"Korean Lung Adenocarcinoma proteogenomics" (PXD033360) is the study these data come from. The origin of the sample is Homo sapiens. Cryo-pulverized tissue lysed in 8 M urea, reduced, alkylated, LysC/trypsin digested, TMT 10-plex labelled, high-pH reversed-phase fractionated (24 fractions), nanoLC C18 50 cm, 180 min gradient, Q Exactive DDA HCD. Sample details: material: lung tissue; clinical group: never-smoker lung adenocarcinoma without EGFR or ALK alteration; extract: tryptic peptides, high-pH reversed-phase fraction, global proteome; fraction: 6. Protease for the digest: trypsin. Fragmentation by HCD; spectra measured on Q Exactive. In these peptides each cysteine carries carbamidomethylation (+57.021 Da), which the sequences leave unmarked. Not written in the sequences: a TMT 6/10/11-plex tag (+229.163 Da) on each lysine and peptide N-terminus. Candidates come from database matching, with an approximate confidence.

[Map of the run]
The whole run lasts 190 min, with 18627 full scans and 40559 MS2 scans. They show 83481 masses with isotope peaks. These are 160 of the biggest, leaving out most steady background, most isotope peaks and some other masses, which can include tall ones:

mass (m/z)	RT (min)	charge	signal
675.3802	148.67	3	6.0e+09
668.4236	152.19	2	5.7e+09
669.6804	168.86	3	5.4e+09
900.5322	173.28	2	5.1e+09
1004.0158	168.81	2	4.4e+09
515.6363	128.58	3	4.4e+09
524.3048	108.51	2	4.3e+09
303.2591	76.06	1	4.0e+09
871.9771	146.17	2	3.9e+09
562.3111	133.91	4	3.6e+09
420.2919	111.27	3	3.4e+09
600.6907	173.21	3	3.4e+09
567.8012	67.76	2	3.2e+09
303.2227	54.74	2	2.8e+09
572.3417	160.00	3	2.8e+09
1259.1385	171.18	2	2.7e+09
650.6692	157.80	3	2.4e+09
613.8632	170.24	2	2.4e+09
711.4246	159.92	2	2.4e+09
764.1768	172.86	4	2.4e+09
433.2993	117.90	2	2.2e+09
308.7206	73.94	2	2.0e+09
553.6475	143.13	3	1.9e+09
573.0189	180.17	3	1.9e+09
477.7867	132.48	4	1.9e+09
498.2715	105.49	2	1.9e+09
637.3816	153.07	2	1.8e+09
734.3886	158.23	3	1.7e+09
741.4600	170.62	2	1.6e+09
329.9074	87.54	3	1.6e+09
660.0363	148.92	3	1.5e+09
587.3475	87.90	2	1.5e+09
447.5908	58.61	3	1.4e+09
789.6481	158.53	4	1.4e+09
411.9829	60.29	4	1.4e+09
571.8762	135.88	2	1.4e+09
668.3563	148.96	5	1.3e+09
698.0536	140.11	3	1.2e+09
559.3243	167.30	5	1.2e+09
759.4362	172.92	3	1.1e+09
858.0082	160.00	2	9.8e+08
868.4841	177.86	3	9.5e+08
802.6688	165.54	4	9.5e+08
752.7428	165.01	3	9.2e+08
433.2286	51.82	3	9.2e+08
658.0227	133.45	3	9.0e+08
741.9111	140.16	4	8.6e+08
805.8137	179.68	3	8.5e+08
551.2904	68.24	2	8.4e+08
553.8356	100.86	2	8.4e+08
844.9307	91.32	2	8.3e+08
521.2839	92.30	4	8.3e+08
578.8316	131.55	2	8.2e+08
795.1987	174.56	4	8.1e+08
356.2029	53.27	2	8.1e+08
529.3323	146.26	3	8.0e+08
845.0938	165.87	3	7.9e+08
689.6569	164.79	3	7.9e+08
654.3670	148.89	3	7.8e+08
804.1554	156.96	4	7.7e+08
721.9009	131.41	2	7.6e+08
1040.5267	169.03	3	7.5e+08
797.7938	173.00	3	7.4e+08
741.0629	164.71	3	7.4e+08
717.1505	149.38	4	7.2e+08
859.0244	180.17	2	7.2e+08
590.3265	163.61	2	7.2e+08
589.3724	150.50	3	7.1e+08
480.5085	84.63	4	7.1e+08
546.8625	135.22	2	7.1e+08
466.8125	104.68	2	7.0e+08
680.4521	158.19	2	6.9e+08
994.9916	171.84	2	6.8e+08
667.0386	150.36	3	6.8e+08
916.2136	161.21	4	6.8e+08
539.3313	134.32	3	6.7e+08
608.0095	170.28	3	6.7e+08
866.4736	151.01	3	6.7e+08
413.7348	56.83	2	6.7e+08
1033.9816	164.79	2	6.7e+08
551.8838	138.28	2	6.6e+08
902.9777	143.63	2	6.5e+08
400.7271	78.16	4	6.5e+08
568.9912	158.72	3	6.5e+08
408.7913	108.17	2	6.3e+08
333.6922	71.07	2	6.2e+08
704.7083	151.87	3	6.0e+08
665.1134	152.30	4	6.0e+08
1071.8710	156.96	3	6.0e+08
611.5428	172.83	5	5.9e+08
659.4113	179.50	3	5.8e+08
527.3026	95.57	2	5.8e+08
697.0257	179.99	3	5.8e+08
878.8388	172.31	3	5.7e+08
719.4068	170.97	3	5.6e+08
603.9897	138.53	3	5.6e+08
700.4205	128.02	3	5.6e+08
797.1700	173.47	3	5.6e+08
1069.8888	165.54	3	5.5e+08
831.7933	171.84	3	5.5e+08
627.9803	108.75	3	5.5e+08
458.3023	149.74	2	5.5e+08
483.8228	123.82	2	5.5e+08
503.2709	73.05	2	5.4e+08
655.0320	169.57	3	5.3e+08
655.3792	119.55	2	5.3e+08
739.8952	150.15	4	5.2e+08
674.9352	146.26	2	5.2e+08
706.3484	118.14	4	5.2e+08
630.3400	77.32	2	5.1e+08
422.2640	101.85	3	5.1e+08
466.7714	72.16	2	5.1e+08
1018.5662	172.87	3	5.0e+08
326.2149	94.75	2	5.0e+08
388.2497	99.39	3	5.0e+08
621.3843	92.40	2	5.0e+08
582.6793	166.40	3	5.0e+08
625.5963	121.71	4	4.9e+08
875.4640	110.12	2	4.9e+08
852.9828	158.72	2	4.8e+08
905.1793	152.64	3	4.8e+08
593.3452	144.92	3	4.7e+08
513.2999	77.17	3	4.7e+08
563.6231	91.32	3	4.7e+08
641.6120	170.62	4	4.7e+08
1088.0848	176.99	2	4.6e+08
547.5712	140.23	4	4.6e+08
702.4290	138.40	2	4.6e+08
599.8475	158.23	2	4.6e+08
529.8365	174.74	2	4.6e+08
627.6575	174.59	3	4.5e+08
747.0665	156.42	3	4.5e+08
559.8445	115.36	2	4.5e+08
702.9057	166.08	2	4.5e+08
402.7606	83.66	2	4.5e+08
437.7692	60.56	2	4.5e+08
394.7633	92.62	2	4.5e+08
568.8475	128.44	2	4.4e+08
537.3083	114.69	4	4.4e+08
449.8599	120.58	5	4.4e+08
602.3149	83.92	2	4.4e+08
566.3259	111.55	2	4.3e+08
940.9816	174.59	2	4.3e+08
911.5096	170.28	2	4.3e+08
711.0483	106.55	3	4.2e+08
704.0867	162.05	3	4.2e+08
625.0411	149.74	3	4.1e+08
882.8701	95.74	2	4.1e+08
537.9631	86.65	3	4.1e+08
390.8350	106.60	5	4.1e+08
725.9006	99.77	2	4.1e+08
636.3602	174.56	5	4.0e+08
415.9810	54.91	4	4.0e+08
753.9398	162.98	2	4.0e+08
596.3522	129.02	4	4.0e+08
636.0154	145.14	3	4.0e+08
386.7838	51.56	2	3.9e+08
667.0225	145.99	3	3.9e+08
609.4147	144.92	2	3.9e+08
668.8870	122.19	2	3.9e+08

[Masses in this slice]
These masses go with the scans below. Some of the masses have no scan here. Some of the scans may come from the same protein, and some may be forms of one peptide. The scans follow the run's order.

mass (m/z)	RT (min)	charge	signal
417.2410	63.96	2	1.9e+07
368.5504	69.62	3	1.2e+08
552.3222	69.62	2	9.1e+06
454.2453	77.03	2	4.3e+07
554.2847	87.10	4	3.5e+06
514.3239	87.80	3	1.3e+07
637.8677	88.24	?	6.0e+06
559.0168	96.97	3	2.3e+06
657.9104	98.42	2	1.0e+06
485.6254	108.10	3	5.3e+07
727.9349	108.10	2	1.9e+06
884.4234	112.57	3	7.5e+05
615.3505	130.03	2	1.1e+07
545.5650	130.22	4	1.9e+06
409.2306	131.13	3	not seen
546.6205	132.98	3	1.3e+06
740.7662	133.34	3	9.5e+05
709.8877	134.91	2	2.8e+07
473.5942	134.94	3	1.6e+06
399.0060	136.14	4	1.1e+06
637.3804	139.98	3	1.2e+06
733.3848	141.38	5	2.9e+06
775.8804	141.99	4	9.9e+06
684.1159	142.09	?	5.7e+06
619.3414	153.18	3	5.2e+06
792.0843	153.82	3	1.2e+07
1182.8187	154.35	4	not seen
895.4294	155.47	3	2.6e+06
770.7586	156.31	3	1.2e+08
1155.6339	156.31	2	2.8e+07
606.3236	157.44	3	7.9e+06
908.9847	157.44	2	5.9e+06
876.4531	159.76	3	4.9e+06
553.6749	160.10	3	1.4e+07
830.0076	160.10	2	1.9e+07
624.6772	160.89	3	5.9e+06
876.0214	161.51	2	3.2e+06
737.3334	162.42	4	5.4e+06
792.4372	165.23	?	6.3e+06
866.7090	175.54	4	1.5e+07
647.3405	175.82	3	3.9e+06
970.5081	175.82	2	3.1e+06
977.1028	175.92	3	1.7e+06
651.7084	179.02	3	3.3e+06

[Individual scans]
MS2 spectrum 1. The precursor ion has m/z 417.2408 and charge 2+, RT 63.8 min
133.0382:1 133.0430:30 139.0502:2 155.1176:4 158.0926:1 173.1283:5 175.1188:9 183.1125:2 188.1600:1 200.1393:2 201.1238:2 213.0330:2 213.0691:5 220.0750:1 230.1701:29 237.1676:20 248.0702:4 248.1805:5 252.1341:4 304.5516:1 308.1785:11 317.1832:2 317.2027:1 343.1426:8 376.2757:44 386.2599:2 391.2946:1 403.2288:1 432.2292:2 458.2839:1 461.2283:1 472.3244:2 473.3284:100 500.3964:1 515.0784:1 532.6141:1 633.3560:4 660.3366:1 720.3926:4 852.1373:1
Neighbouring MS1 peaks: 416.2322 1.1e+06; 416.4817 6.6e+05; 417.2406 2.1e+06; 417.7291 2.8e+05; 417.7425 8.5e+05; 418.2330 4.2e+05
Ion assignments: none made
Call: unassigned

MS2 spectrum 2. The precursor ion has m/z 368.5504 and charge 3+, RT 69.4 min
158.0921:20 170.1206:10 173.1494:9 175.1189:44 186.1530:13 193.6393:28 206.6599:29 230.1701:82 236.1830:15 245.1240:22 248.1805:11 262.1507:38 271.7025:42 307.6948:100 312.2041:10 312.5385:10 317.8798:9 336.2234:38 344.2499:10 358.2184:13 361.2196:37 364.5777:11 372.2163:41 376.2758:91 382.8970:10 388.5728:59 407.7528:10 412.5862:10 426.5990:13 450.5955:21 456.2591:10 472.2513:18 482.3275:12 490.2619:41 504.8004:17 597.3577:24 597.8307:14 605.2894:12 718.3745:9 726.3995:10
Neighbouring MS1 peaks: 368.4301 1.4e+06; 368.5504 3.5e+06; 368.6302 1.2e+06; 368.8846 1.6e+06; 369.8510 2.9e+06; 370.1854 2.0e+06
Ion assignments:
y1 +R 175.1189
y2 +S 262.1507
y3 +V 361.2196
y4 +E 490.2619
y5 +D 605.2894
y6 +L 718.3745
b1(2+) +R 193.6393
b3(2+) +LD 307.6948
b4(2+) +E 372.2163
y1-17 158.0921
y2-17 245.1240
y4-18 472.2513
b2-17 482.3275
b3-17 597.3577
b4-17 726.3995
b6-18(2+) 456.2591
cleaved tag 230.1701
Call: RLDEVSR (confidence 99%)

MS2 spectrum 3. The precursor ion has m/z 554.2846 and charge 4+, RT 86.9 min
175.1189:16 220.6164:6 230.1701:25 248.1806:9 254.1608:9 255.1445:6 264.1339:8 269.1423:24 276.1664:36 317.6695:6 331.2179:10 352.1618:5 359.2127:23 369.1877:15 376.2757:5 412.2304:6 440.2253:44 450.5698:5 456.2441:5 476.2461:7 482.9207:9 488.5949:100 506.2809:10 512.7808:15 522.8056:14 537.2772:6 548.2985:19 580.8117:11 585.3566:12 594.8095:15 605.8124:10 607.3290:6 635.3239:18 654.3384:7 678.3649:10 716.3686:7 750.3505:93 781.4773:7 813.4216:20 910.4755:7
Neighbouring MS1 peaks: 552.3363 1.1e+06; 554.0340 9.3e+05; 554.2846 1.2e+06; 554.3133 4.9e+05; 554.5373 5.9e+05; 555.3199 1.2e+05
Ion assignments:
y1 +R 175.1189
y2 +T 276.1664
y4 +AE 476.2461
y9(2+) 512.7808
y10(2+) +A 548.2985
y11(2+) +D 605.8124
y12(3+) +R 456.2441
y13(3+) +P 488.5949
b1 +E 359.2127
b2 +F 506.2809
b3 +E 635.3239
b4 +D 750.3505
y6-17 716.3686
y7-17 813.4216
y8-17 910.4755
a1 331.2179
a3 607.3290
internal PR 254.1608
internal DPR 369.1877
internal PRDA 440.2253
internal PRDAP 537.2772
cleaved tag 230.1701
Call: EFEDPRDAPPPTRAETR isolated at M+1 (confidence 99%)

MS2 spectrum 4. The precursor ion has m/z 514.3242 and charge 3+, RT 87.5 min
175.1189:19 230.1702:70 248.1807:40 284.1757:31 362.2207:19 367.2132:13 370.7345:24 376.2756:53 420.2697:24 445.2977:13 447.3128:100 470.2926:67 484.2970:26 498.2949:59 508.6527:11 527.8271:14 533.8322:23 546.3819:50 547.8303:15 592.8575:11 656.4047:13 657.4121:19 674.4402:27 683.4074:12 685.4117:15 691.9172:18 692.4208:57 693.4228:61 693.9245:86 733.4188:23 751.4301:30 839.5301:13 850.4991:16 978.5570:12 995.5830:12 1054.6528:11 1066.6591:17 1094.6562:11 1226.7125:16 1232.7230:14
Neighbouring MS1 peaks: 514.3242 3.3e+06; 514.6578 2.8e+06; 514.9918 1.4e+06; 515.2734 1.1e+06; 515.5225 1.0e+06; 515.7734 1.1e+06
Ion assignments:
y1 +K 376.2756
y2 +A 447.3128
y3 +V 546.3819
y4 +Q 674.4402
y8 1054.6528
y8(2+) 527.8271
b7 995.5830
b7(2+) 498.2949
b8 +V 1094.6562
b8(2+) 547.8303
y4-17 657.4121
b2-17 470.2926
b3-17(2+) 284.1757
b5-17 751.4301
b6-17 850.4991
b7-17 978.5570
a8 1066.6591
precursor-17(3+) 508.6527
cleaved tag 230.1702
Call: TRPPSVQVAK (confidence 99%)

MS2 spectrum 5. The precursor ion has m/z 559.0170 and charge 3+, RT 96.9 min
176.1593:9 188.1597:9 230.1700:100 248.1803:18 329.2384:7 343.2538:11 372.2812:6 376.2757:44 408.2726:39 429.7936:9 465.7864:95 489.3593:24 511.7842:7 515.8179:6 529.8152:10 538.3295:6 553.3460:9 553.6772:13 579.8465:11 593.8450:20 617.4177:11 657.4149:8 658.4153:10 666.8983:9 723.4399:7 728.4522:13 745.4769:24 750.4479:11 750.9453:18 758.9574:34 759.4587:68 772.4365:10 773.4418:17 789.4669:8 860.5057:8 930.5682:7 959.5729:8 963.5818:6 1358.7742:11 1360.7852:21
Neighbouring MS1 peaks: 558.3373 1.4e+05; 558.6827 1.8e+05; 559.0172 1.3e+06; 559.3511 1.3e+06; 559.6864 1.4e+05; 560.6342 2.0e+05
Ion assignments:
y1 +K 376.2757
y2 +L 489.3593
y3 +Q 617.4177
y4 +Q 745.4769
y5 +D 860.5057
y7(2+) +KD 666.8983
b1 +I 343.2538
b3(2+) +KD 408.2726
b4 +D 930.5682
b4(2+) 465.7864
b5(2+) +Q 529.8152
b6(2+) +Q 593.8450
y4-17 728.4522
precursor-17(3+) 553.3460
cleaved tag 230.1700
precursor-17(3+) iso1 553.6772
Call: IKDDQQLK (confidence 99%)

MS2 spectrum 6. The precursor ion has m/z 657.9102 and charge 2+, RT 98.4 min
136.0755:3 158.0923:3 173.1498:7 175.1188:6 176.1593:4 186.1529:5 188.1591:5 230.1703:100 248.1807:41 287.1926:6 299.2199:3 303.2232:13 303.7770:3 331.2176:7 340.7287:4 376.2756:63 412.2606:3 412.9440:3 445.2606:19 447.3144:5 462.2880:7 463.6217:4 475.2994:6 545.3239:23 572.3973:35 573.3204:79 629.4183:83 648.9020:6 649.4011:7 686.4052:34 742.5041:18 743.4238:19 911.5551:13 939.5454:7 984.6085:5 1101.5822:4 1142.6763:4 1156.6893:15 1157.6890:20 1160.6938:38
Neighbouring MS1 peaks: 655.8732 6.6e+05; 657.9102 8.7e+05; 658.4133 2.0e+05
Ion assignments:
y1 +K 376.2756
y3 +PV 572.3973
y4 +G 629.4183
y5 +I 742.5041
y7 +NQ 984.6085
b1 +T 331.2176
b2 +N 445.2606
b3 +Q 573.3204
b4 +I 686.4052
b5 +G 743.4238
b7 +PV 939.5454
a1 303.2232
a3 545.3239
a7 911.5551
precursor-18(2+) 648.9020
precursor-17(2+) 649.4011
cleaved tag 230.1703
Call: TNQIGPVK (confidence 99%)

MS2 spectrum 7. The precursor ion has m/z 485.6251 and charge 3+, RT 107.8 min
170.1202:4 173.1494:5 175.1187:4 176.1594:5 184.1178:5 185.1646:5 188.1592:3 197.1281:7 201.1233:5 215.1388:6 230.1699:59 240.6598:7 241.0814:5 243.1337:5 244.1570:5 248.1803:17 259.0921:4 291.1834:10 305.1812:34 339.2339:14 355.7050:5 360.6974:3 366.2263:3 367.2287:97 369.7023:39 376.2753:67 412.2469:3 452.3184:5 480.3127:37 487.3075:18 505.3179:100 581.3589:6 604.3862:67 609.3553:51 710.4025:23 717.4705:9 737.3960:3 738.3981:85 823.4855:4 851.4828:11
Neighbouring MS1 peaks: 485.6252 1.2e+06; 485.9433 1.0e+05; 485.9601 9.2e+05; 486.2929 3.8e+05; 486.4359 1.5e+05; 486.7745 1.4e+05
Ion assignments:
y1 +K 376.2753
y2 +E 505.3179
y3 +V 604.3862
y4 +I 717.4705
b1 +H 367.2287
b1(2+) 184.1178
b2 +L 480.3127
b2(2+) 240.6598
b3 +E 609.3553
b3(2+) 305.1812
b4 +E 738.3981
b4(2+) 369.7023
b5 +I 851.4828
y2-18 487.3075
y2-18(2+) 244.1570
b4-18(2+) 360.6974
a1 339.2339
a2 452.3184
a3 581.3589
a4 710.4025
a5 823.4855
internal LE-28 215.1388
internal EE-18 241.0814
internal LE 243.1337
internal EE 259.0921
cleaved tag 230.1699
Call: HLEEIVEK (confidence 99%)

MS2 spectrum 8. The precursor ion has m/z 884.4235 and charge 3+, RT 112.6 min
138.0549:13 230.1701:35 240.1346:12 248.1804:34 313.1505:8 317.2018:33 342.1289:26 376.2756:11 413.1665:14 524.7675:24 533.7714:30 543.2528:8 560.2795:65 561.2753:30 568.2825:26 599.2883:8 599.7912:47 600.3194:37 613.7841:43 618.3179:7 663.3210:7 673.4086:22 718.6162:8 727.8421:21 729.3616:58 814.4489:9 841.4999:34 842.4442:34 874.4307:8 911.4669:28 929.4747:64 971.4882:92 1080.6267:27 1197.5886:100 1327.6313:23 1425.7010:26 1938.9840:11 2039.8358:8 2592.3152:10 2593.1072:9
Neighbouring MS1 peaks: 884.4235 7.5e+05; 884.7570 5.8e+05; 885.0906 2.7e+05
Ion assignments:
y6 560.2795
y9 +SQV 874.4307
y10 +P 971.4882
y12 +PE 1197.5886
y14 +VE 1425.7010
b1 +S 317.2018
b4 +PAD 600.3194
b5 +E 729.3616
b6 +L 842.4442
b7 +S 929.4747
b8(2+) +H 533.7714
b9(2+) +C 613.7841
b10(2+) +V 663.3210
b11(2+) +E 727.8421
y6-17 543.2528
b7-18 911.4669
b8-18(2+) 524.7675
a6 814.4489
internal PSQ 313.1505
internal PADE 413.1665
cleaved tag 230.1701
Call: SPADELSHCVEPEPSQVPGGSSR (confidence 99%)

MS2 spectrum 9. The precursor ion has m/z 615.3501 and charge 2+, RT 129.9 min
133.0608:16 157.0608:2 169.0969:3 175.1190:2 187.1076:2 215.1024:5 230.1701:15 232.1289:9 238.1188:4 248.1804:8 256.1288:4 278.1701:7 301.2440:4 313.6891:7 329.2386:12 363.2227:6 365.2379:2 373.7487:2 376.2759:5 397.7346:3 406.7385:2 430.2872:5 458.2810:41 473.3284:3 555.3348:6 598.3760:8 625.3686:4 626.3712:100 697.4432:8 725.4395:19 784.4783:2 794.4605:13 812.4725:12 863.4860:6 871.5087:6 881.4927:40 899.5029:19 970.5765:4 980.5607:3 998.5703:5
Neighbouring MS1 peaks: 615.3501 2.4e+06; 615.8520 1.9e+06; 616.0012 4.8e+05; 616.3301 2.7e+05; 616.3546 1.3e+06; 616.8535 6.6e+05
Ion assignments:
y1 +N 133.0608
y2 +V 232.1289
b1 +V 329.2386
b2 +E 458.2810
b3 +P 555.3348
b4 +A 626.3712
b5 +V 725.4395
b6 +S 812.4725
b7 +S 899.5029
b8 +V 998.5703
y2-17 215.1024
b6-18 794.4605
b7-18 881.4927
b8-18 980.5607
a1 301.2440
a2 430.2872
a4 598.3760
a5 697.4432
a6 784.4783
a7 871.5087
a8 970.5765
internal PA 169.0969
internal VS 187.1076
cleaved tag 230.1701
Call: VEPAVSSVVN (confidence 99%)

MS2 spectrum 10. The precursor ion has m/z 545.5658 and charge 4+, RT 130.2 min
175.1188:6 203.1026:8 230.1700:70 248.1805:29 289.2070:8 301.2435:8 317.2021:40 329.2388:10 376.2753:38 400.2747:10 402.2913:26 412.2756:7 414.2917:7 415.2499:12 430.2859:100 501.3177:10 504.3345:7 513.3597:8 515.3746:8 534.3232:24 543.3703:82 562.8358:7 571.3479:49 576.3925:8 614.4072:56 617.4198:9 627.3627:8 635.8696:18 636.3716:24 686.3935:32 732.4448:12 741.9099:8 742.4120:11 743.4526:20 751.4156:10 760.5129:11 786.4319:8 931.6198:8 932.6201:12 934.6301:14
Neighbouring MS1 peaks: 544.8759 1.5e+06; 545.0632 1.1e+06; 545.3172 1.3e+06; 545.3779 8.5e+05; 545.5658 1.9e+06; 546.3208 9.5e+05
Ion assignments:
y1 +K 376.2753
y2 +Q 504.3345
y3 +L 617.4198
y4 +D 732.4448
y6(2+) +LR 501.3177
b1 +S 317.2021
b2 +I 430.2859
b3 +L 543.3703
b4 +A 614.4072
b5 +E 743.4526
b2-18 412.2756
a1 289.2070
a2 402.2913
a3 515.3746
cleaved tag 230.1700
Call: SILAETEGM[Oxidation]LRDLQK isolated at M+1 (confidence 90%)

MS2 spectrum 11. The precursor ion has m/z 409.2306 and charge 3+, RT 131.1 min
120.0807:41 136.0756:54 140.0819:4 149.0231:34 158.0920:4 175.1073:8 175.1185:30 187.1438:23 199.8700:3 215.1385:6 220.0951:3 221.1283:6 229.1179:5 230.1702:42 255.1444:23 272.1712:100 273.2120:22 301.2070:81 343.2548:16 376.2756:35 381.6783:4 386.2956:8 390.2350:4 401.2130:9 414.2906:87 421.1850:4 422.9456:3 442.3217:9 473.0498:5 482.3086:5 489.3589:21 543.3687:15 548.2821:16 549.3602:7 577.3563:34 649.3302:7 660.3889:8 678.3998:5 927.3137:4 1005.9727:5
Ion assignments:
y1 +R 175.1185
y2 +P 272.1712
y3 +E 401.2130
y4 +F 548.2821
y5 +T 649.3302
b1 +A 301.2070
b2 +L 414.2906
b3 +Y 577.3563
b4 +T 678.3998
y1-17 158.0920
y2-17 255.1444
b4-18 660.3889
a1 273.2120
a2 386.2956
a3 549.3602
imm F 120.0807
imm Y 136.0756
cleaved tag 230.1702
Call: ALYTFEPR (confidence 99%)

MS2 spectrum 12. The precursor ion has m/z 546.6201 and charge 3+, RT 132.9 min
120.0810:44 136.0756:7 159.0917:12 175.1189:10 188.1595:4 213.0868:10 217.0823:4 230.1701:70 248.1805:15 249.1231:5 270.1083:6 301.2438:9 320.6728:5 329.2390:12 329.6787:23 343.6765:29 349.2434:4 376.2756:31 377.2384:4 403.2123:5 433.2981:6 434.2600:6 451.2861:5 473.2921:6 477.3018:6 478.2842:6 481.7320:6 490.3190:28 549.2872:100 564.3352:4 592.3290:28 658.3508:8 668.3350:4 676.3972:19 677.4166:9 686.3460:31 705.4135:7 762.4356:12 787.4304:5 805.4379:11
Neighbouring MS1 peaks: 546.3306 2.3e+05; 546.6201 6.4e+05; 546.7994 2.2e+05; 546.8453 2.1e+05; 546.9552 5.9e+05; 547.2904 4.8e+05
Ion assignments:
y1 +K 376.2756
y2 +N 490.3190
y3 +W 676.3972
y4 +E 805.4379
b1 +F 377.2384
b2 +G 434.2600
b3 +D 549.2872
b4 +H 686.3460
b4(2+) 343.6765
b6(2+) +FE 481.7320
y2-17 473.2921
y4-18 787.4304
b4-18 668.3350
a1 349.2434
a4 658.3508
imm F 120.0810
imm W 159.0917
cleaved tag 230.1701
Call: FGDHFEWNK (confidence 99%)

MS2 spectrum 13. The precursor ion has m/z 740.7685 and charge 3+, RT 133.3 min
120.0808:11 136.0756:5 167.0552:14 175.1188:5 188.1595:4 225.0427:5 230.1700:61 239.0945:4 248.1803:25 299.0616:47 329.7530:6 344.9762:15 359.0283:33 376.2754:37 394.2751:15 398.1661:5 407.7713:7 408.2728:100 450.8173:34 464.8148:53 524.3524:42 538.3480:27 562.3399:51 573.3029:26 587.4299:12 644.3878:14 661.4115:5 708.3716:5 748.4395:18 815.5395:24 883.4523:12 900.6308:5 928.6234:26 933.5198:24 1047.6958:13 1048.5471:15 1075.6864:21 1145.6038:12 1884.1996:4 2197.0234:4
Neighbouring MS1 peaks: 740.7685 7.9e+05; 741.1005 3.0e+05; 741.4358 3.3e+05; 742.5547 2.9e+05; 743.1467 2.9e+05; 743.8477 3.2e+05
Ion assignments:
y1 +K 376.2754
y3 +GE 562.3399
y4 +V 661.4115
y5 +S 748.4395
y7 +GQ 933.5198
y8 +N[Deamidated] 1048.5471
y9 +P 1145.6038
y9(2+) 573.3029
b1 +K 587.4299
b3 +VE 815.5395
b3(2+) 408.2728
b4 +L 928.6234
b4(2+) 464.8148
b5 +F 1075.6864
b5(2+) 538.3480
b7(2+) +PN[Deamidated] 644.3878
a4 900.6308
a5 1047.6958
internal PN[Deamidated]GQ 398.1661
imm F 120.0808
cleaved tag 230.1700
Call: KVELFPN[Deamidated]GQSVGEK (confidence 99%)

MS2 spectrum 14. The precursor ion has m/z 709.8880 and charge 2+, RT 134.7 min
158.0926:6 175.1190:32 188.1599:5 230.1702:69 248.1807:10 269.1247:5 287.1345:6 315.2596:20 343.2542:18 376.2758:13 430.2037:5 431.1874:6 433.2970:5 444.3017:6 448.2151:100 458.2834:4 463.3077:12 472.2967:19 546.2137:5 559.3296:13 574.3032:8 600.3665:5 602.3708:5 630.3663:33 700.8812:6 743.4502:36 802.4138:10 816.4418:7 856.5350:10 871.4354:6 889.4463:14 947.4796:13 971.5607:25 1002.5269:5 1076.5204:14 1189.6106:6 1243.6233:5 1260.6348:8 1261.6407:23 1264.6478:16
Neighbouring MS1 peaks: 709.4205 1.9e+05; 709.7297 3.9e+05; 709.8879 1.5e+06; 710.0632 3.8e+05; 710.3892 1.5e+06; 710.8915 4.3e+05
Ion assignments:
y1 +R 175.1190
y4 +GSE 448.2151
y9 947.4796
y10 +E 1076.5204
b1 +I 343.2542
b2 +E 472.2967
b3 +S 559.3296
b4 +A 630.3663
b5 +L 743.4502
b6 +L 856.5350
b7 +D 971.5607
y1-17 158.0926
y2-17 287.1345
y4-18 430.2037
y4-17 431.1874
y5-17 546.2137
a1 315.2596
a2 444.3017
a4 602.3708
precursor-18(2+) 700.8812
cleaved tag 230.1702
Call: IESALLDGSER (confidence 99%)
Probable second peptide in the scan: ETNLDSLPLVDTHSK, charge 3, m/z 709.73; its peaks: y1 376.2758, y2 463.3077, b3 574.3032, y3 600.3665, b5 802.4138, y5 816.4418, b6 889.4463, b7 1002.5269

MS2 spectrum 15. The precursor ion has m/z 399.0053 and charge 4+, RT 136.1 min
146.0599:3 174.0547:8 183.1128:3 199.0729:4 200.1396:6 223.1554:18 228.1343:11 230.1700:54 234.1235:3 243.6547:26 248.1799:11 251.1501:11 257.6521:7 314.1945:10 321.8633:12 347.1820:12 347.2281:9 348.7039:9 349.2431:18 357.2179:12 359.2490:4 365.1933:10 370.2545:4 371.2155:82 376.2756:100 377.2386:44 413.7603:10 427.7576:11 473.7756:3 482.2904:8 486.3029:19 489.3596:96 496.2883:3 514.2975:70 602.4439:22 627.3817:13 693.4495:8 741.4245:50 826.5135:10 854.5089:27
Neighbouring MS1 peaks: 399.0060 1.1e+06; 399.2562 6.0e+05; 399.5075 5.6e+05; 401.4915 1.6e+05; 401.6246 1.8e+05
Ion assignments:
y1 +K 376.2756
y2 +L 489.3596
y3 +I 602.4439
y4(2+) +H 370.2545
b1 +F 377.2386
b2 +H 514.2975
b2(2+) 257.6521
b3 +I 627.3817
b3(2+) 314.1945
b4 +N 741.4245
b4(2+) 371.2155
b5 +I 854.5089
b5(2+) 427.7576
b6(2+) +H 496.2883
y1-17 359.2490
a1 349.2431
a2 486.3029
a5 826.5135
internal IN-28 200.1396
internal HI-28 223.1554
internal IN 228.1343
internal HI 251.1501
internal HIN 365.1933
cleaved tag 230.1700
Call: FHINIHILK (confidence 99%)

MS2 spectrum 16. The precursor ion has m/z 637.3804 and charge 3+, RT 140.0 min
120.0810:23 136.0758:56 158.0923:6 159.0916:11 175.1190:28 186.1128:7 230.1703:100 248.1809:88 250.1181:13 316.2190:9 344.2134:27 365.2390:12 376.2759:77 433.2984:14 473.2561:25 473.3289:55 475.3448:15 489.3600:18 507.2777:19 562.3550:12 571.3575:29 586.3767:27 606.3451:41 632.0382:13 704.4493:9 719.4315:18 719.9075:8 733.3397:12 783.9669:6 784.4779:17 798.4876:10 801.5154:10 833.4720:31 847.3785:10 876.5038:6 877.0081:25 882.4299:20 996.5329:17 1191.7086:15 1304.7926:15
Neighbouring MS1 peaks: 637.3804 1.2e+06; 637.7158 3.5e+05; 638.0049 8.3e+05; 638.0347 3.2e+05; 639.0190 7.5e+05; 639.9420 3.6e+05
Ion assignments:
y1 +K 376.2759
y2 +P 473.3289
y5 +ATR 801.5154
y8 +NYL 1191.7086
y9 +L 1304.7926
y11(2+) +YV 783.9669
b1 +N 344.2134
b2 +Y 507.2777
b3 +V 606.3451
b4 +L 719.4315
b5 +N 833.4720
b6 +Y 996.5329
a1 316.2190
imm Y 136.0758
cleaved tag 230.1703
Call: NYVLNYLATRPK (confidence 99%)

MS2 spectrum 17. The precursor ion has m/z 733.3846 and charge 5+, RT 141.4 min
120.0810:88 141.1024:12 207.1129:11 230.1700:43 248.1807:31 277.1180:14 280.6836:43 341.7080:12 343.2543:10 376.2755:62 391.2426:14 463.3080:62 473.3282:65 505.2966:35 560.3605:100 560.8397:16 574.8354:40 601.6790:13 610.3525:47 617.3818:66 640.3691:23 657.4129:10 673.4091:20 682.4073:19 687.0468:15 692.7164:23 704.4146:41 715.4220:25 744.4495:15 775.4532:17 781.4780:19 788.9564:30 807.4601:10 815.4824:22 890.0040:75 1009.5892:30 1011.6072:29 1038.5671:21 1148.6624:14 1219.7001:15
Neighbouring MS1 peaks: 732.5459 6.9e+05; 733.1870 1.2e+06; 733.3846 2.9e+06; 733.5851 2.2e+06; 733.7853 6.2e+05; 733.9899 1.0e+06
Ion assignments:
y1 +K 376.2755
y2 +S 463.3080
y3 +P 560.3605
y3(2+) 280.6836
y4 +G 617.3818
y5 +S 704.4146
y6 +A 775.4532
b1 +L 343.2543
b4 +VSQ 657.4129
b6 +TG 815.4824
b8 +PV 1011.6072
b9 +H 1148.6624
b9(2+) 574.8354
b10 +A 1219.7001
b10(2+) 610.3525
b12(2+) +PI 715.4220
b13(2+) +F 788.9564
internal FE 277.1180
imm F 120.0810
cleaved tag 230.1700
Call: LVSQTGPVHAPIFTM[Oxidation]SVEVDGNSFEASGPSK (confidence 90%)

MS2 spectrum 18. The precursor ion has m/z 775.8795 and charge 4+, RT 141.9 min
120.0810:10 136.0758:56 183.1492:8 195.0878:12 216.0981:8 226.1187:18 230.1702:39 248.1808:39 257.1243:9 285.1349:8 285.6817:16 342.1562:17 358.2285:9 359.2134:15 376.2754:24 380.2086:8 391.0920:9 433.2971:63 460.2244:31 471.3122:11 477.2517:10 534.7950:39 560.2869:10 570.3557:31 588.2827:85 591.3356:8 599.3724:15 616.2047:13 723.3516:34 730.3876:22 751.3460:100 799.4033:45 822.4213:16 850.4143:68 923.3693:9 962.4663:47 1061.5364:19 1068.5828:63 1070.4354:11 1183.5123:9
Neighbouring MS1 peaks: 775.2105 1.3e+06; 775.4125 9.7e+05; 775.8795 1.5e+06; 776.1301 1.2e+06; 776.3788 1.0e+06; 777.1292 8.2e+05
Ion assignments:
y1 +K 376.2754
y2 +G 433.2971
y3 +H 570.3557
y3(2+) 285.6817
y4 +C 730.3876
y7 +PLQ 1068.5828
y7(2+) 534.7950
y8(2+) +I 591.3356
b2 +DD 460.2244
b3 +Q 588.2827
b4 +Y 751.3460
b5 +V 850.4143
a3 560.2869
a4 723.3516
a5 822.4213
internal GH 195.0878
internal PQ 226.1187
internal HF 285.1349
internal GHF 342.1562
internal CDD 391.0920
internal PQCDD 616.2047
imm F 120.0810
imm Y 136.0758
cleaved tag 230.1702
Call: DDQYVPQCDDLGHFIPLQCHGK (confidence 90%)

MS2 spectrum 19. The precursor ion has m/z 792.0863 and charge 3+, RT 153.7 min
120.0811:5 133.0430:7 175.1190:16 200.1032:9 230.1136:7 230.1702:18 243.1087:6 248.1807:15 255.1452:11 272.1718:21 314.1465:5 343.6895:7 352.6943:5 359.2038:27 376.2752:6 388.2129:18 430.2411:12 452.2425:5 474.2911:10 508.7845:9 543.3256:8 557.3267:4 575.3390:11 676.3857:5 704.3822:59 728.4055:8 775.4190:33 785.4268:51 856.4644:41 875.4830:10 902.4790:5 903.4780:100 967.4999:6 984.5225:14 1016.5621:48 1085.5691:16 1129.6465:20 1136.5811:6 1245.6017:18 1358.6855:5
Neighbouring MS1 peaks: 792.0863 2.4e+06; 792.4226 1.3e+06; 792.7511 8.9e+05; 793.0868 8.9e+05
Ion assignments:
y1 +R 175.1190
y2 +P 272.1718
y3 +S 359.2038
y4 +A 430.2411
y5 +L 543.3256
y7 +GQ 728.4055
y8 +G 785.4268
y9 +A 856.4644
y10 +Q 984.5225
y11 +T 1085.5691
y12 +C 1245.6017
y13 +L 1358.6855
b2 +PF 474.2911
b3 +T 575.3390
b4 +E 704.3822
b5 +A 775.4190
b6 +Q 903.4780
b7 +L 1016.5621
b8 +L 1129.6465
y2-17 255.1452
y10-17 967.4999
b3-18 557.3267
a4 676.3857
a6 875.4830
internal AQ 200.1032
internal TQ 230.1136
internal GGQ 243.1087
internal QAGG 314.1465
imm F 120.0811
imm C(cam) 133.0430
cleaved tag 230.1702
Call: PFTEAQLLCTQAGGQLASPR (confidence 99%)

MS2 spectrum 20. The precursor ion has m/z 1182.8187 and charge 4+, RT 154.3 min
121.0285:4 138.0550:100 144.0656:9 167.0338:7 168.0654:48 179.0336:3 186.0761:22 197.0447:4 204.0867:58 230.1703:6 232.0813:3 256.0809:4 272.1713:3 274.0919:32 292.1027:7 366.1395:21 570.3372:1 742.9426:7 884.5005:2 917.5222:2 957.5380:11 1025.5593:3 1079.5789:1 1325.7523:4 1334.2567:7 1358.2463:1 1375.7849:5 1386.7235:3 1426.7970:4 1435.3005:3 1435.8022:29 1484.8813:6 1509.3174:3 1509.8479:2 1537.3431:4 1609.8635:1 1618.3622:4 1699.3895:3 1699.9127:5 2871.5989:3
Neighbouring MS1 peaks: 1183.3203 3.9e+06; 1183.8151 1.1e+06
Ion assignments: none made
Call: no confident match

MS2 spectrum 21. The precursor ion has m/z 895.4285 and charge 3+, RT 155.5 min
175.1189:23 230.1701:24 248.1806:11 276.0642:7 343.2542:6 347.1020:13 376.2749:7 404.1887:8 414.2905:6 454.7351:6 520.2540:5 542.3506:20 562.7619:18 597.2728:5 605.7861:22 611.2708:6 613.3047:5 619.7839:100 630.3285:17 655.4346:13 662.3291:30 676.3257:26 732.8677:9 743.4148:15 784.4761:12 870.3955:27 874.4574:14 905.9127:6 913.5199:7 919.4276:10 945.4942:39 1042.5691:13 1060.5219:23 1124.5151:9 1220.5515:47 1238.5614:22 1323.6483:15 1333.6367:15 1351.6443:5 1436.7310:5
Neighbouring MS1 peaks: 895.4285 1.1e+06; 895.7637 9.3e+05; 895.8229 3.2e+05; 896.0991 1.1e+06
Ion assignments:
y1 +R 175.1189
y5 630.3285
y6 +I 743.4148
y7 +M 874.4574
y8 +A 945.4942
y9 +D 1060.5219
y10 +C 1220.5515
y11 +I 1333.6367
b7 1124.5151
b7(2+) 562.7619
b8 +N 1238.5614
b8(2+) 619.7839
b9 +L 1351.6443
b9(2+) 676.3257
b10(2+) +I 732.8677
b12(2+) +CD 870.3955
b13(2+) +A 905.9127
y5-17 613.3047
b5-17 919.4276
b8-17(2+) 611.2708
a9 1323.6483
internal CD 276.0642
internal CDA 347.1020
cleaved tag 230.1701
Call: FRECNMGNLICDAMINNNLR (confidence 99%)

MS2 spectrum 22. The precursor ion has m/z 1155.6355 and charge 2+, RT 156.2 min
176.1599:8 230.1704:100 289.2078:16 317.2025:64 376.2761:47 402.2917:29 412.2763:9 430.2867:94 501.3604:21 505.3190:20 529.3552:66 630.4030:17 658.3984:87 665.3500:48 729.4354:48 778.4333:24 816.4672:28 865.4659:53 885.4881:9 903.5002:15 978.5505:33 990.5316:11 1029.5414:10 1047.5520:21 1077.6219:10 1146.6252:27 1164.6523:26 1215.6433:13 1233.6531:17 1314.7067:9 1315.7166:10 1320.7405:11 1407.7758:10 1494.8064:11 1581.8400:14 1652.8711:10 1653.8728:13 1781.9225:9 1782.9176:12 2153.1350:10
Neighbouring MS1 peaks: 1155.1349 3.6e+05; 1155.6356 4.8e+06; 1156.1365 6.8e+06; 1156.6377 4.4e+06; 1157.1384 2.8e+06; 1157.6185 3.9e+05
Ion assignments:
y1 +K 376.2761
y2 +E 505.3190
y3 +C 665.3500
y4 +L 778.4333
y5 +S 865.4659
y6 +L 978.5505
y7 +V 1077.6219
y8 +S 1164.6523
y10 +GV 1320.7405
y11 +S 1407.7758
y12 +S 1494.8064
y13 +S 1581.8400
y14 +A 1652.8711
y15 +E 1781.9225
b1 +S 317.2025
b2 +L 430.2867
b3 +V 529.3552
b4 +E 658.3984
b5 +A 729.4354
b6 +S 816.4672
b7 +S 903.5002
b8 +S 990.5316
b9 +G 1047.5520
b10 +V 1146.6252
b11 +S 1233.6531
b2-18 412.2763
b7-18 885.4881
b9-18 1029.5414
b11-18 1215.6433
b12-18 1314.7067
a1 289.2078
a2 402.2917
a3 501.3604
a4 630.4030
cleaved tag 230.1704
b12-18 iso1 1315.7166
y14 iso1 1653.8728
y15 iso1 1782.9176
Call: SLVEASSSGVSVLSLCEK (confidence 99%)

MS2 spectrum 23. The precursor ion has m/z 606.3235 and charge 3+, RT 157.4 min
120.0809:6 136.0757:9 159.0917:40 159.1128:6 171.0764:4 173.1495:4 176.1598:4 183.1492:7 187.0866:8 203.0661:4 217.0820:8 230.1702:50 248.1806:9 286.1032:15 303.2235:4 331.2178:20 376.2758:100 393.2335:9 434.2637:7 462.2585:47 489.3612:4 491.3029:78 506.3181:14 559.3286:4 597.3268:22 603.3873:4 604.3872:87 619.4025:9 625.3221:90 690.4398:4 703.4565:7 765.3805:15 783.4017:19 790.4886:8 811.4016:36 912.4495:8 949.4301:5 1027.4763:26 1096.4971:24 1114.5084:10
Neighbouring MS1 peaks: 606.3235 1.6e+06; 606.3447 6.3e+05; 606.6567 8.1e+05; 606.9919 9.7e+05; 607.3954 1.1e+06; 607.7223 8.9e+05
Ion assignments:
y1 +K 376.2758
y2 +D 491.3029
y3 +L 604.3872
y4 +V 703.4565
y5 +S 790.4886
b1 +T 331.2178
b2 +M 462.2585
b3 +Y 625.3221
b4 +W 811.4016
b5 +T 912.4495
b6 +D 1027.4763
b7 +S 1114.5084
b7-18 1096.4971
a1 303.2235
a2 434.2637
a3 597.3268
a4 783.4017
internal DS 203.0661
internal TD 217.0820
imm Y 136.0757
imm W 159.0917
cleaved tag 230.1702
Call: TMYWTDSVLDK (confidence 99%)

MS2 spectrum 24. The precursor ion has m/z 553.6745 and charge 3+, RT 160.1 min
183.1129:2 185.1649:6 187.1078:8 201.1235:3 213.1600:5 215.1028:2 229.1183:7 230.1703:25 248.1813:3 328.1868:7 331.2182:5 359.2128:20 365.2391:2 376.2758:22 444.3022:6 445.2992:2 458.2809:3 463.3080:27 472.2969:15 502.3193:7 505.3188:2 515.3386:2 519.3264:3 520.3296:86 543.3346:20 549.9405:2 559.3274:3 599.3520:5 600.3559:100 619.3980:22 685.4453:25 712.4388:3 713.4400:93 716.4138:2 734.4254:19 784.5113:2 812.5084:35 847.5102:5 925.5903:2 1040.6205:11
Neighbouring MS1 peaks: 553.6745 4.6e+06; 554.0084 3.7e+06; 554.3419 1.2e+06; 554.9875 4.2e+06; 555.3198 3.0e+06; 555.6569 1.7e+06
Ion assignments:
y1 +K 376.2758
y2 +S 463.3080
y3 +G 520.3296
y4 +V 619.3980
y5 +D 734.4254
y6 +L 847.5102
b1 +E 359.2128
b2 +I 472.2969
b3 +A 543.3346
b4 +G 600.3559
b5 +I 713.4400
b6 +V 812.5084
b7 +L 925.5903
b8 +D 1040.6205
y2-18 445.2992
y3-18 502.3193
y5-18 716.4138
a1 331.2182
a2 444.3022
a3 515.3386
a5 685.4453
a6 784.5113
internal IV-28 185.1649
internal DV-28 187.1078
internal LD-28 201.1235
internal IV 213.1600
internal DV 215.1028
internal LD 229.1183
internal VLD 328.1868
cleaved tag 230.1703
Call: EIAGIVLDVGSK (confidence 99%)

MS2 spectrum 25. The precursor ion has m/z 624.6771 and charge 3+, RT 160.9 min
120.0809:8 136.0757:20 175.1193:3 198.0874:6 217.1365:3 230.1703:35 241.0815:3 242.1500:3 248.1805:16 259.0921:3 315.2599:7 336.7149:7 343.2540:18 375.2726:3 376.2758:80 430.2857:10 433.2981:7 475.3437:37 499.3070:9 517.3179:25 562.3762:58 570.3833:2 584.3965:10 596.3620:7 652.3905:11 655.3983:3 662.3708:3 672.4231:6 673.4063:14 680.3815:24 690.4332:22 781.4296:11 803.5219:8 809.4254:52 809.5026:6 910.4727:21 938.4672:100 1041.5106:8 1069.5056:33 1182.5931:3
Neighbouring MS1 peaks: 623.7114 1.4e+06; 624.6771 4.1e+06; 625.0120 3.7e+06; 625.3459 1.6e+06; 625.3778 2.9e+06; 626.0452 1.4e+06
Ion assignments:
y1 +K 376.2758
y2 +V 475.3437
y3 +S 562.3762
y4 +Q 690.4332
y5 +L 803.5219
b1 +L 343.2540
b2 +S 430.2857
b3 +S 517.3179
b4 +Y 680.3815
b5 +E 809.4254
b6 +E 938.4672
b7 +M 1069.5056
b8 +L 1182.5931
y4-18 672.4231
y4-17 673.4063
y4-18(2+) 336.7149
b3-18 499.3070
b4-18 662.3708
a1 315.2599
a4 652.3905
a5 781.4296
a6 910.4727
a7 1041.5106
internal EE-18 241.0815
internal LQ 242.1500
internal EE 259.0921
imm Y 136.0757
cleaved tag 230.1703
Call: LSSYEEMLQSVK (confidence 99%)

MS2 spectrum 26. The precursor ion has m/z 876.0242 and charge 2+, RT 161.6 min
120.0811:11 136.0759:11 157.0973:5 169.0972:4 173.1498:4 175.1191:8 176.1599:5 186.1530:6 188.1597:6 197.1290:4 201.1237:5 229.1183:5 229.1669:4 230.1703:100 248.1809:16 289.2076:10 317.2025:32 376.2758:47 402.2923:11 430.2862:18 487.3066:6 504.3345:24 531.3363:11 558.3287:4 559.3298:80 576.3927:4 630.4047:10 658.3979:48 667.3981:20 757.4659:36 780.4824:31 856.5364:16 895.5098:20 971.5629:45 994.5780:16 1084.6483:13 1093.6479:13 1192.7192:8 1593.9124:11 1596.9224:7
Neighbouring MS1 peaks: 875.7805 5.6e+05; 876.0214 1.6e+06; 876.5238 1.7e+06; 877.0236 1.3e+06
Ion assignments:
y1 +K 376.2758
y2 +Q 504.3345
y3 +Y 667.3981
y4 +L 780.4824
y5 +D 895.5098
y6 +V 994.5780
y7 +V 1093.6479
y8 +V 1192.7192
b1 +S 317.2025
b2 +L 430.2862
b3 +E 559.3298
b4 +V 658.3979
b5 +V 757.4659
b6 +V 856.5364
b7 +D 971.5629
b8 +L 1084.6483
y2-17 487.3066
a1 289.2076
a2 402.2923
a3 531.3363
a4 630.4047
internal EV-28 201.1237
internal EV 229.1183
imm Y 136.0759
cleaved tag 230.1703
Call: SLEVVVDLYQK (confidence 99%)

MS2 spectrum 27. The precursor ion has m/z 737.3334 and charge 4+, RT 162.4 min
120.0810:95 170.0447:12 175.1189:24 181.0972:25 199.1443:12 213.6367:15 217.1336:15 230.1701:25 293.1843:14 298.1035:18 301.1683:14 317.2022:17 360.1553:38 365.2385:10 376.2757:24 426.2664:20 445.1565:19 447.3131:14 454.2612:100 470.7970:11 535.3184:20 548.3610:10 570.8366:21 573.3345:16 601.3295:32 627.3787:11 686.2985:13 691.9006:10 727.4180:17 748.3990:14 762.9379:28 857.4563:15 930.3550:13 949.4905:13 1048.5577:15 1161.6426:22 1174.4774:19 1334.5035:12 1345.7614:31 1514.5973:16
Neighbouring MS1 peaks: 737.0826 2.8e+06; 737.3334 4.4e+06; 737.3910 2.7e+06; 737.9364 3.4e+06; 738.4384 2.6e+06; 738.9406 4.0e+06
Ion assignments:
y1 +R 175.1189
y7 930.3550
y9 +PF 1174.4774
y10 +C 1334.5035
b1 +S 317.2022
b2 +H 454.2612
b3 +F 601.3295
b3(2+) 301.1683
b4 +F 748.3990
y12-64 1514.5973
a2 426.2664
a3 573.3345
internal PFD 360.1553
imm F 120.0810
cleaved tag 230.1701
Call: SHFFPFDLFPM[Oxidation]CPFGCQCYSR isolated at M+1 (confidence 60%); or SHFFP[Oxidation]FDLFPMCPFGCQCYSR isolated at M+1 (confidence 10%); or SHFFPFDLFP[Oxidation]MCPFGCQCYSR isolated at M+1 (confidence 10%)

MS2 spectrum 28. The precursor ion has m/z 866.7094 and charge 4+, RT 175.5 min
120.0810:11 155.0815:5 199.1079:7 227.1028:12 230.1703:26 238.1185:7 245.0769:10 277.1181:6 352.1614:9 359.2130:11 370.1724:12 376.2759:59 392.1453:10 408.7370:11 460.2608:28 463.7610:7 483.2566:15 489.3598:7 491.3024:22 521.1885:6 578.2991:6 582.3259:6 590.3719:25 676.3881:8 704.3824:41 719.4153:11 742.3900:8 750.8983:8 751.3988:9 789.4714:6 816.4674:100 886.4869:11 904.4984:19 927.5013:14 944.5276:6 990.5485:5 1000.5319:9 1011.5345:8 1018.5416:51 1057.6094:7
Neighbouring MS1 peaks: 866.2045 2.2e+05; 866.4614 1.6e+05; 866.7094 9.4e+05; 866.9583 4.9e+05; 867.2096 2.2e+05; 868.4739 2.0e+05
Ion assignments:
y1 +K 376.2759
y2 +D 491.3024
y3 +V 590.3719
y4 +E 719.4153
y5 +P 816.4674
y5(2+) 408.7370
y6 +Q 944.5276
y7 +L 1057.6094
y25(4+) 751.3988
b1 +E 359.2130
b2 +T 460.2608
b4 +PF 704.3824
b6 +LS 904.4984
b7 +N 1018.5416
y6-17 927.5013
y6-18(2+) 463.7610
b6-18 886.4869
b7-18 1000.5319
a4 676.3881
a7 990.5485
internal PG 155.0815
internal TP 199.1079
internal PE 227.1028
internal ED 245.0769
internal FE 277.1181
internal NPGT 370.1724
internal FED 392.1453
internal PGTNL 483.2566
internal FEDE 521.1885
internal PGTNLV 582.3259
imm F 120.0810
cleaved tag 230.1703
Call: ETPFLSNPGTNLVFEDEITALQPEVDK isolated at M+2 (confidence 90%)

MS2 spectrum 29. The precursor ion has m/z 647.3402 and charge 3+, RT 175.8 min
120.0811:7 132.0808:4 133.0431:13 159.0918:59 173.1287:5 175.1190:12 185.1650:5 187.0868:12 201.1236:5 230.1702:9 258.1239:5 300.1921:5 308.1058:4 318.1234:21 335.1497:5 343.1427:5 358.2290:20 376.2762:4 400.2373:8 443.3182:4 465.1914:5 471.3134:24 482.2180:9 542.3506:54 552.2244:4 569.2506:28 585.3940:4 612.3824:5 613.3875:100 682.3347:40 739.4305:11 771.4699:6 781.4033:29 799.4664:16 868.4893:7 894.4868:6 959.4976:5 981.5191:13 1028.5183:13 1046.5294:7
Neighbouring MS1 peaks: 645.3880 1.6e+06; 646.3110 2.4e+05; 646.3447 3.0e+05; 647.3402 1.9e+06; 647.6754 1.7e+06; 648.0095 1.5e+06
Ion assignments:
y1 +R 175.1190
y2 +C 335.1497
y3 +F 482.2180
y4 +S 569.2506
y5 +L 682.3347
y6 +V 781.4033
y7 +L 894.4868
y8 +S 981.5191
b1 +Q 358.2290
b2 +L 471.3134
b3 +A 542.3506
b4 +A 613.3875
b5 +W 799.4664
b6 +C 959.4976
b7 +S 1046.5294
y2-17 318.1234
y3-17 465.1914
y4-17 552.2244
b7-18 1028.5183
a2 443.3182
a4 585.3940
a5 771.4699
internal SL-28 173.1287
internal SL 201.1236
internal AW 258.1239
internal SLV 300.1921
internal FC 308.1058
imm F 120.0811
imm C(cam) 133.0431
imm W 159.0918
cleaved tag 230.1702
Call: QLAAWCSLVLSFCR (confidence 99%)

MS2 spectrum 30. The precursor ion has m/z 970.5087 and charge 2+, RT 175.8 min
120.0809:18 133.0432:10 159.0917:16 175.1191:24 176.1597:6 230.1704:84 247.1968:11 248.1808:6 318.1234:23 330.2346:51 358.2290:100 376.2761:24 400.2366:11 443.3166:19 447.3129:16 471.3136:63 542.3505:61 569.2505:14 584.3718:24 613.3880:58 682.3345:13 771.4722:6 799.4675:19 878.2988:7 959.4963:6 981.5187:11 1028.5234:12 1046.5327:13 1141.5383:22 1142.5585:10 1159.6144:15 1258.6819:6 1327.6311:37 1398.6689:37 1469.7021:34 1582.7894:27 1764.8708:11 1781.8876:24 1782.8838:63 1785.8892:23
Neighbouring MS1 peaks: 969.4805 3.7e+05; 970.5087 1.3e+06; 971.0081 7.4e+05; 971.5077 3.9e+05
Same neutral mass as scan 29, at another charge and at about the same time. The peaks in common include that scan's b4, b5, b6, b7, y1, y4, y5 and y8.
Ion assignments:
y1 +R 175.1191
y4 +SFC 569.2505
y5 +L 682.3345
y8 +SLV 981.5187
y10 +WC 1327.6311
y11 +A 1398.6689
y12 +A 1469.7021
y13 +L 1582.7894
b1 +Q 358.2290
b2 +L 471.3136
b3 +A 542.3505
b4 +A 613.3880
b5 +W 799.4675
b6 +C 959.4963
b7 +S 1046.5327
b8 +L 1159.6144
b9 +V 1258.6819
y2-17 318.1234
b7-18 1028.5234
a1 330.2346
a2 443.3166
a5 771.4722
imm F 120.0809
imm C(cam) 133.0432
imm W 159.0917
cleaved tag 230.1704
Call: QLAAWCSLVLSFCR (confidence 99%)

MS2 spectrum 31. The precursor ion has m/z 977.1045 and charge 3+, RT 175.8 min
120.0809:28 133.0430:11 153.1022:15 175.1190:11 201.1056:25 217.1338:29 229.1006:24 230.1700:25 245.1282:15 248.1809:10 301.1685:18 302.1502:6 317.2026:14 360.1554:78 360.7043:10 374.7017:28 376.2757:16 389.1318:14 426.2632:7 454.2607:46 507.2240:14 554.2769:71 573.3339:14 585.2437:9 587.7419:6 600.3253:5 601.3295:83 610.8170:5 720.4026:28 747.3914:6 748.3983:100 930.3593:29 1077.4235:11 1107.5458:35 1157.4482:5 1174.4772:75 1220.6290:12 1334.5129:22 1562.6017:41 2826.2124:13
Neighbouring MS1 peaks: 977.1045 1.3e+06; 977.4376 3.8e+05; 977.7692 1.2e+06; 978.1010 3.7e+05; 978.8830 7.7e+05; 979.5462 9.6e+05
Ion assignments:
y1 +R 175.1190
y4 +CYS 585.2437
y7 +GCQ 930.3593
y8 +F 1077.4235
y9 +P 1174.4772
y9(2+) 587.7419
y10 +C 1334.5129
y12 +PM 1562.6017
b1 +S 317.2026
b2 +H 454.2607
b3 +F 601.3295
b3(2+) 301.1685
b4 +F 748.3983
b4(2+) 374.7017
b7 +PFD 1107.5458
b7(2+) 554.2769
b8 +L 1220.6290
b8(2+) 610.8170
y9-17 1157.4482
a2 426.2632
a3 573.3339
a4 720.4026
internal PM-28 201.1056
internal FP-28 217.1338
internal PM 229.1006
internal FP 245.1282
internal PFG 302.1502
internal PFD 360.1554
internal PMC 389.1318
internal FPFD 507.2240
imm F 120.0809
imm C(cam) 133.0430
cleaved tag 230.1700
Call: SHFFPFDLFPMCPFGCQCYSR (confidence 99%)

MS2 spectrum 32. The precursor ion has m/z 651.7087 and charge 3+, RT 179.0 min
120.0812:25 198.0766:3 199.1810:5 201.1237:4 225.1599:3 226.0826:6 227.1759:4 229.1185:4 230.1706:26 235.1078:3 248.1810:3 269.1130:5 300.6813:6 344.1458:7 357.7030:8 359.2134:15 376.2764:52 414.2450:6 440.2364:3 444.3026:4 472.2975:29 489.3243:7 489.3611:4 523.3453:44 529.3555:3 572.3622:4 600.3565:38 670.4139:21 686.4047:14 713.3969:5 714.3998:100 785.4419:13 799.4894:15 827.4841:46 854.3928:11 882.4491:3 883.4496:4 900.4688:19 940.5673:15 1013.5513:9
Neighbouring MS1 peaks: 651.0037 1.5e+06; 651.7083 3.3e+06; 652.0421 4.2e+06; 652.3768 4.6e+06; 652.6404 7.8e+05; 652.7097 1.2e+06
Ion assignments:
y1 +K 376.2764
y2 +F 523.3453
y3 +F 670.4139
y4 +D 785.4419
y5 +D 900.4688
y6 +L 1013.5513
b1 +E 359.2134
b2 +L 472.2975
b3 +Q 600.3565
b4 +N 714.3998
b5 +L 827.4841
b6 +L 940.5673
y5-18 882.4491
y5-17 883.4496
a2 444.3026
a3 572.3622
a4 686.4047
a5 799.4894
internal LL-28 199.1810
internal LD-28 201.1237
internal LL 227.1759
internal LD 229.1185
internal LDD 344.1458
imm F 120.0812
cleaved tag 230.1706
Call: ELQNLLLDDFFK (confidence 99%)

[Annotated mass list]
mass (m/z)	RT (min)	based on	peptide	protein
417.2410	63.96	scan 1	unlabelled	-
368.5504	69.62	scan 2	RLDEVSR	RRBP1
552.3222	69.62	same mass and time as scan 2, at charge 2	RLDEVSR	RRBP1
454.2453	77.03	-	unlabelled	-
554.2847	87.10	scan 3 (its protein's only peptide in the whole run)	EFEDPRDAPPPTRAETR isolated at M+1	SNRNP70 (rests on one peptide)
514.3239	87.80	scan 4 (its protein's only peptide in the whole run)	TRPPSVQVAK	HLA-DMB (rests on one peptide)
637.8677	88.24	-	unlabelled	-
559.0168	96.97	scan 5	IKDDQQLK	SYTL2
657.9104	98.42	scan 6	TNQIGPVK	NID2
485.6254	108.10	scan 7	HLEEIVEK	RRBP1
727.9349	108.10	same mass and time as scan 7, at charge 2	HLEEIVEK	RRBP1
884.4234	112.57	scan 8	SPADELSHCVEPEPSQVPGGSSR	SYTL2
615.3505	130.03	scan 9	VEPAVSSVVN	RRBP1
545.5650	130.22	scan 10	SILAETEGM[Oxidation]LRDLQK isolated at M+1	RRBP1
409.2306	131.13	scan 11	ALYTFEPR	OSTF1
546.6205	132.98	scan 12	FGDHFEWNK	OSBPL3 (or a close relative)
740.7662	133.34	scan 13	KVELFPN[Deamidated]GQSVGEK	SFTPD
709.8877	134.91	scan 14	IESALLDGSER	NID2
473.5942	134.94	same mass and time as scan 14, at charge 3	IESALLDGSER	NID2
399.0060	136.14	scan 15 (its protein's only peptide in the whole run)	FHINIHILK	TRAF6 (rests on one peptide)
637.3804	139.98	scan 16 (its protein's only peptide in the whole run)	NYVLNYLATRPK	XPO7 (rests on one peptide)
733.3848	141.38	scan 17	LVSQTGPVHAPIFTM[Oxidation]SVEVDGNSFEASGPSK	ILF3
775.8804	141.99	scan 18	DDQYVPQCDDLGHFIPLQCHGK	NID2
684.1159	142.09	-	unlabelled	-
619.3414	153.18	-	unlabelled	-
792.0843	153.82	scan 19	PFTEAQLLCTQAGGQLASPR	SFTPD
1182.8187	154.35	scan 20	unlabelled	-
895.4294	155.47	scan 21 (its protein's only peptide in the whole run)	FRECNMGNLICDAMINNNLR	NT5E (rests on one peptide)
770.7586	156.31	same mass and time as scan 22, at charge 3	SLVEASSSGVSVLSLCEK	PA2G4
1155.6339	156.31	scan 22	SLVEASSSGVSVLSLCEK	PA2G4
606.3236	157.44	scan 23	TMYWTDSVLDK	NID2
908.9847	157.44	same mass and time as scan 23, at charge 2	TMYWTDSVLDK	NID2
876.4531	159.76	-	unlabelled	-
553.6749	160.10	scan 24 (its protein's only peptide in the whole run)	EIAGIVLDVGSK	CRYZL1 (rests on one peptide)
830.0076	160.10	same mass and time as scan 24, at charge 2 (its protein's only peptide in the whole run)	EIAGIVLDVGSK	CRYZL1 (rests on one peptide)
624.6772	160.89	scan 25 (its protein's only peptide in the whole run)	LSSYEEMLQSVK	EXOC1 (rests on one peptide)
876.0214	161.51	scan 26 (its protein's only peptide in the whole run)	SLEVVVDLYQK	MON2 (rests on one peptide)
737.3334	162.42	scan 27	SHFFPFDLFPM[Oxidation]CPFGCQCYSR isolated at M+1 (uncertain)	ASPN, if the peptide is right
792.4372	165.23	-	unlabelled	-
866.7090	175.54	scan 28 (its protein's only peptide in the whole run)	ETPFLSNPGTNLVFEDEITALQPEVDK isolated at M+2	NT5E (rests on one peptide)
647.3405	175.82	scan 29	QLAAWCSLVLSFCR	VPS25
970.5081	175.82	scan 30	QLAAWCSLVLSFCR	VPS25
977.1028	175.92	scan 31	SHFFPFDLFPMCPFGCQCYSR	ASPN
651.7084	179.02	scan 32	ELQNLLLDDFFK	PGD

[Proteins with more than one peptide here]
- Scans 2, 7, 9 and 10: 4 peptides of Ribosome-binding protein 1 (RRBP1, Q9P2E9). These scans cover residues 149-158, 883-889, 1133-1147 and 1176-1183 of its 1410 residues.
- Scans 5 and 8: 2 peptides of Synaptotagmin-like protein 2 (SYTL2, Q9HCH5). These scans cover residues 40-47 and 460-482 of its 934 residues.
- Scans 6, 14, 18 and 23: 4 peptides of Nidogen-2 (NID2, Q14112). These scans cover residues 745-752, 1036-1057 and 1199-1220 of its 1375 residues.
- Scans 13 and 19: 2 peptides of Pulmonary surfactant-associated protein D (SFTPD, P35247). These scans cover residues 250-263 and 273-292 of its 375 residues.
- Scans 21 and 28: 2 peptides of 5'-nucleotidase (NT5E, P21589). These scans cover residues 180-206 and 355-374 of its 574 residues.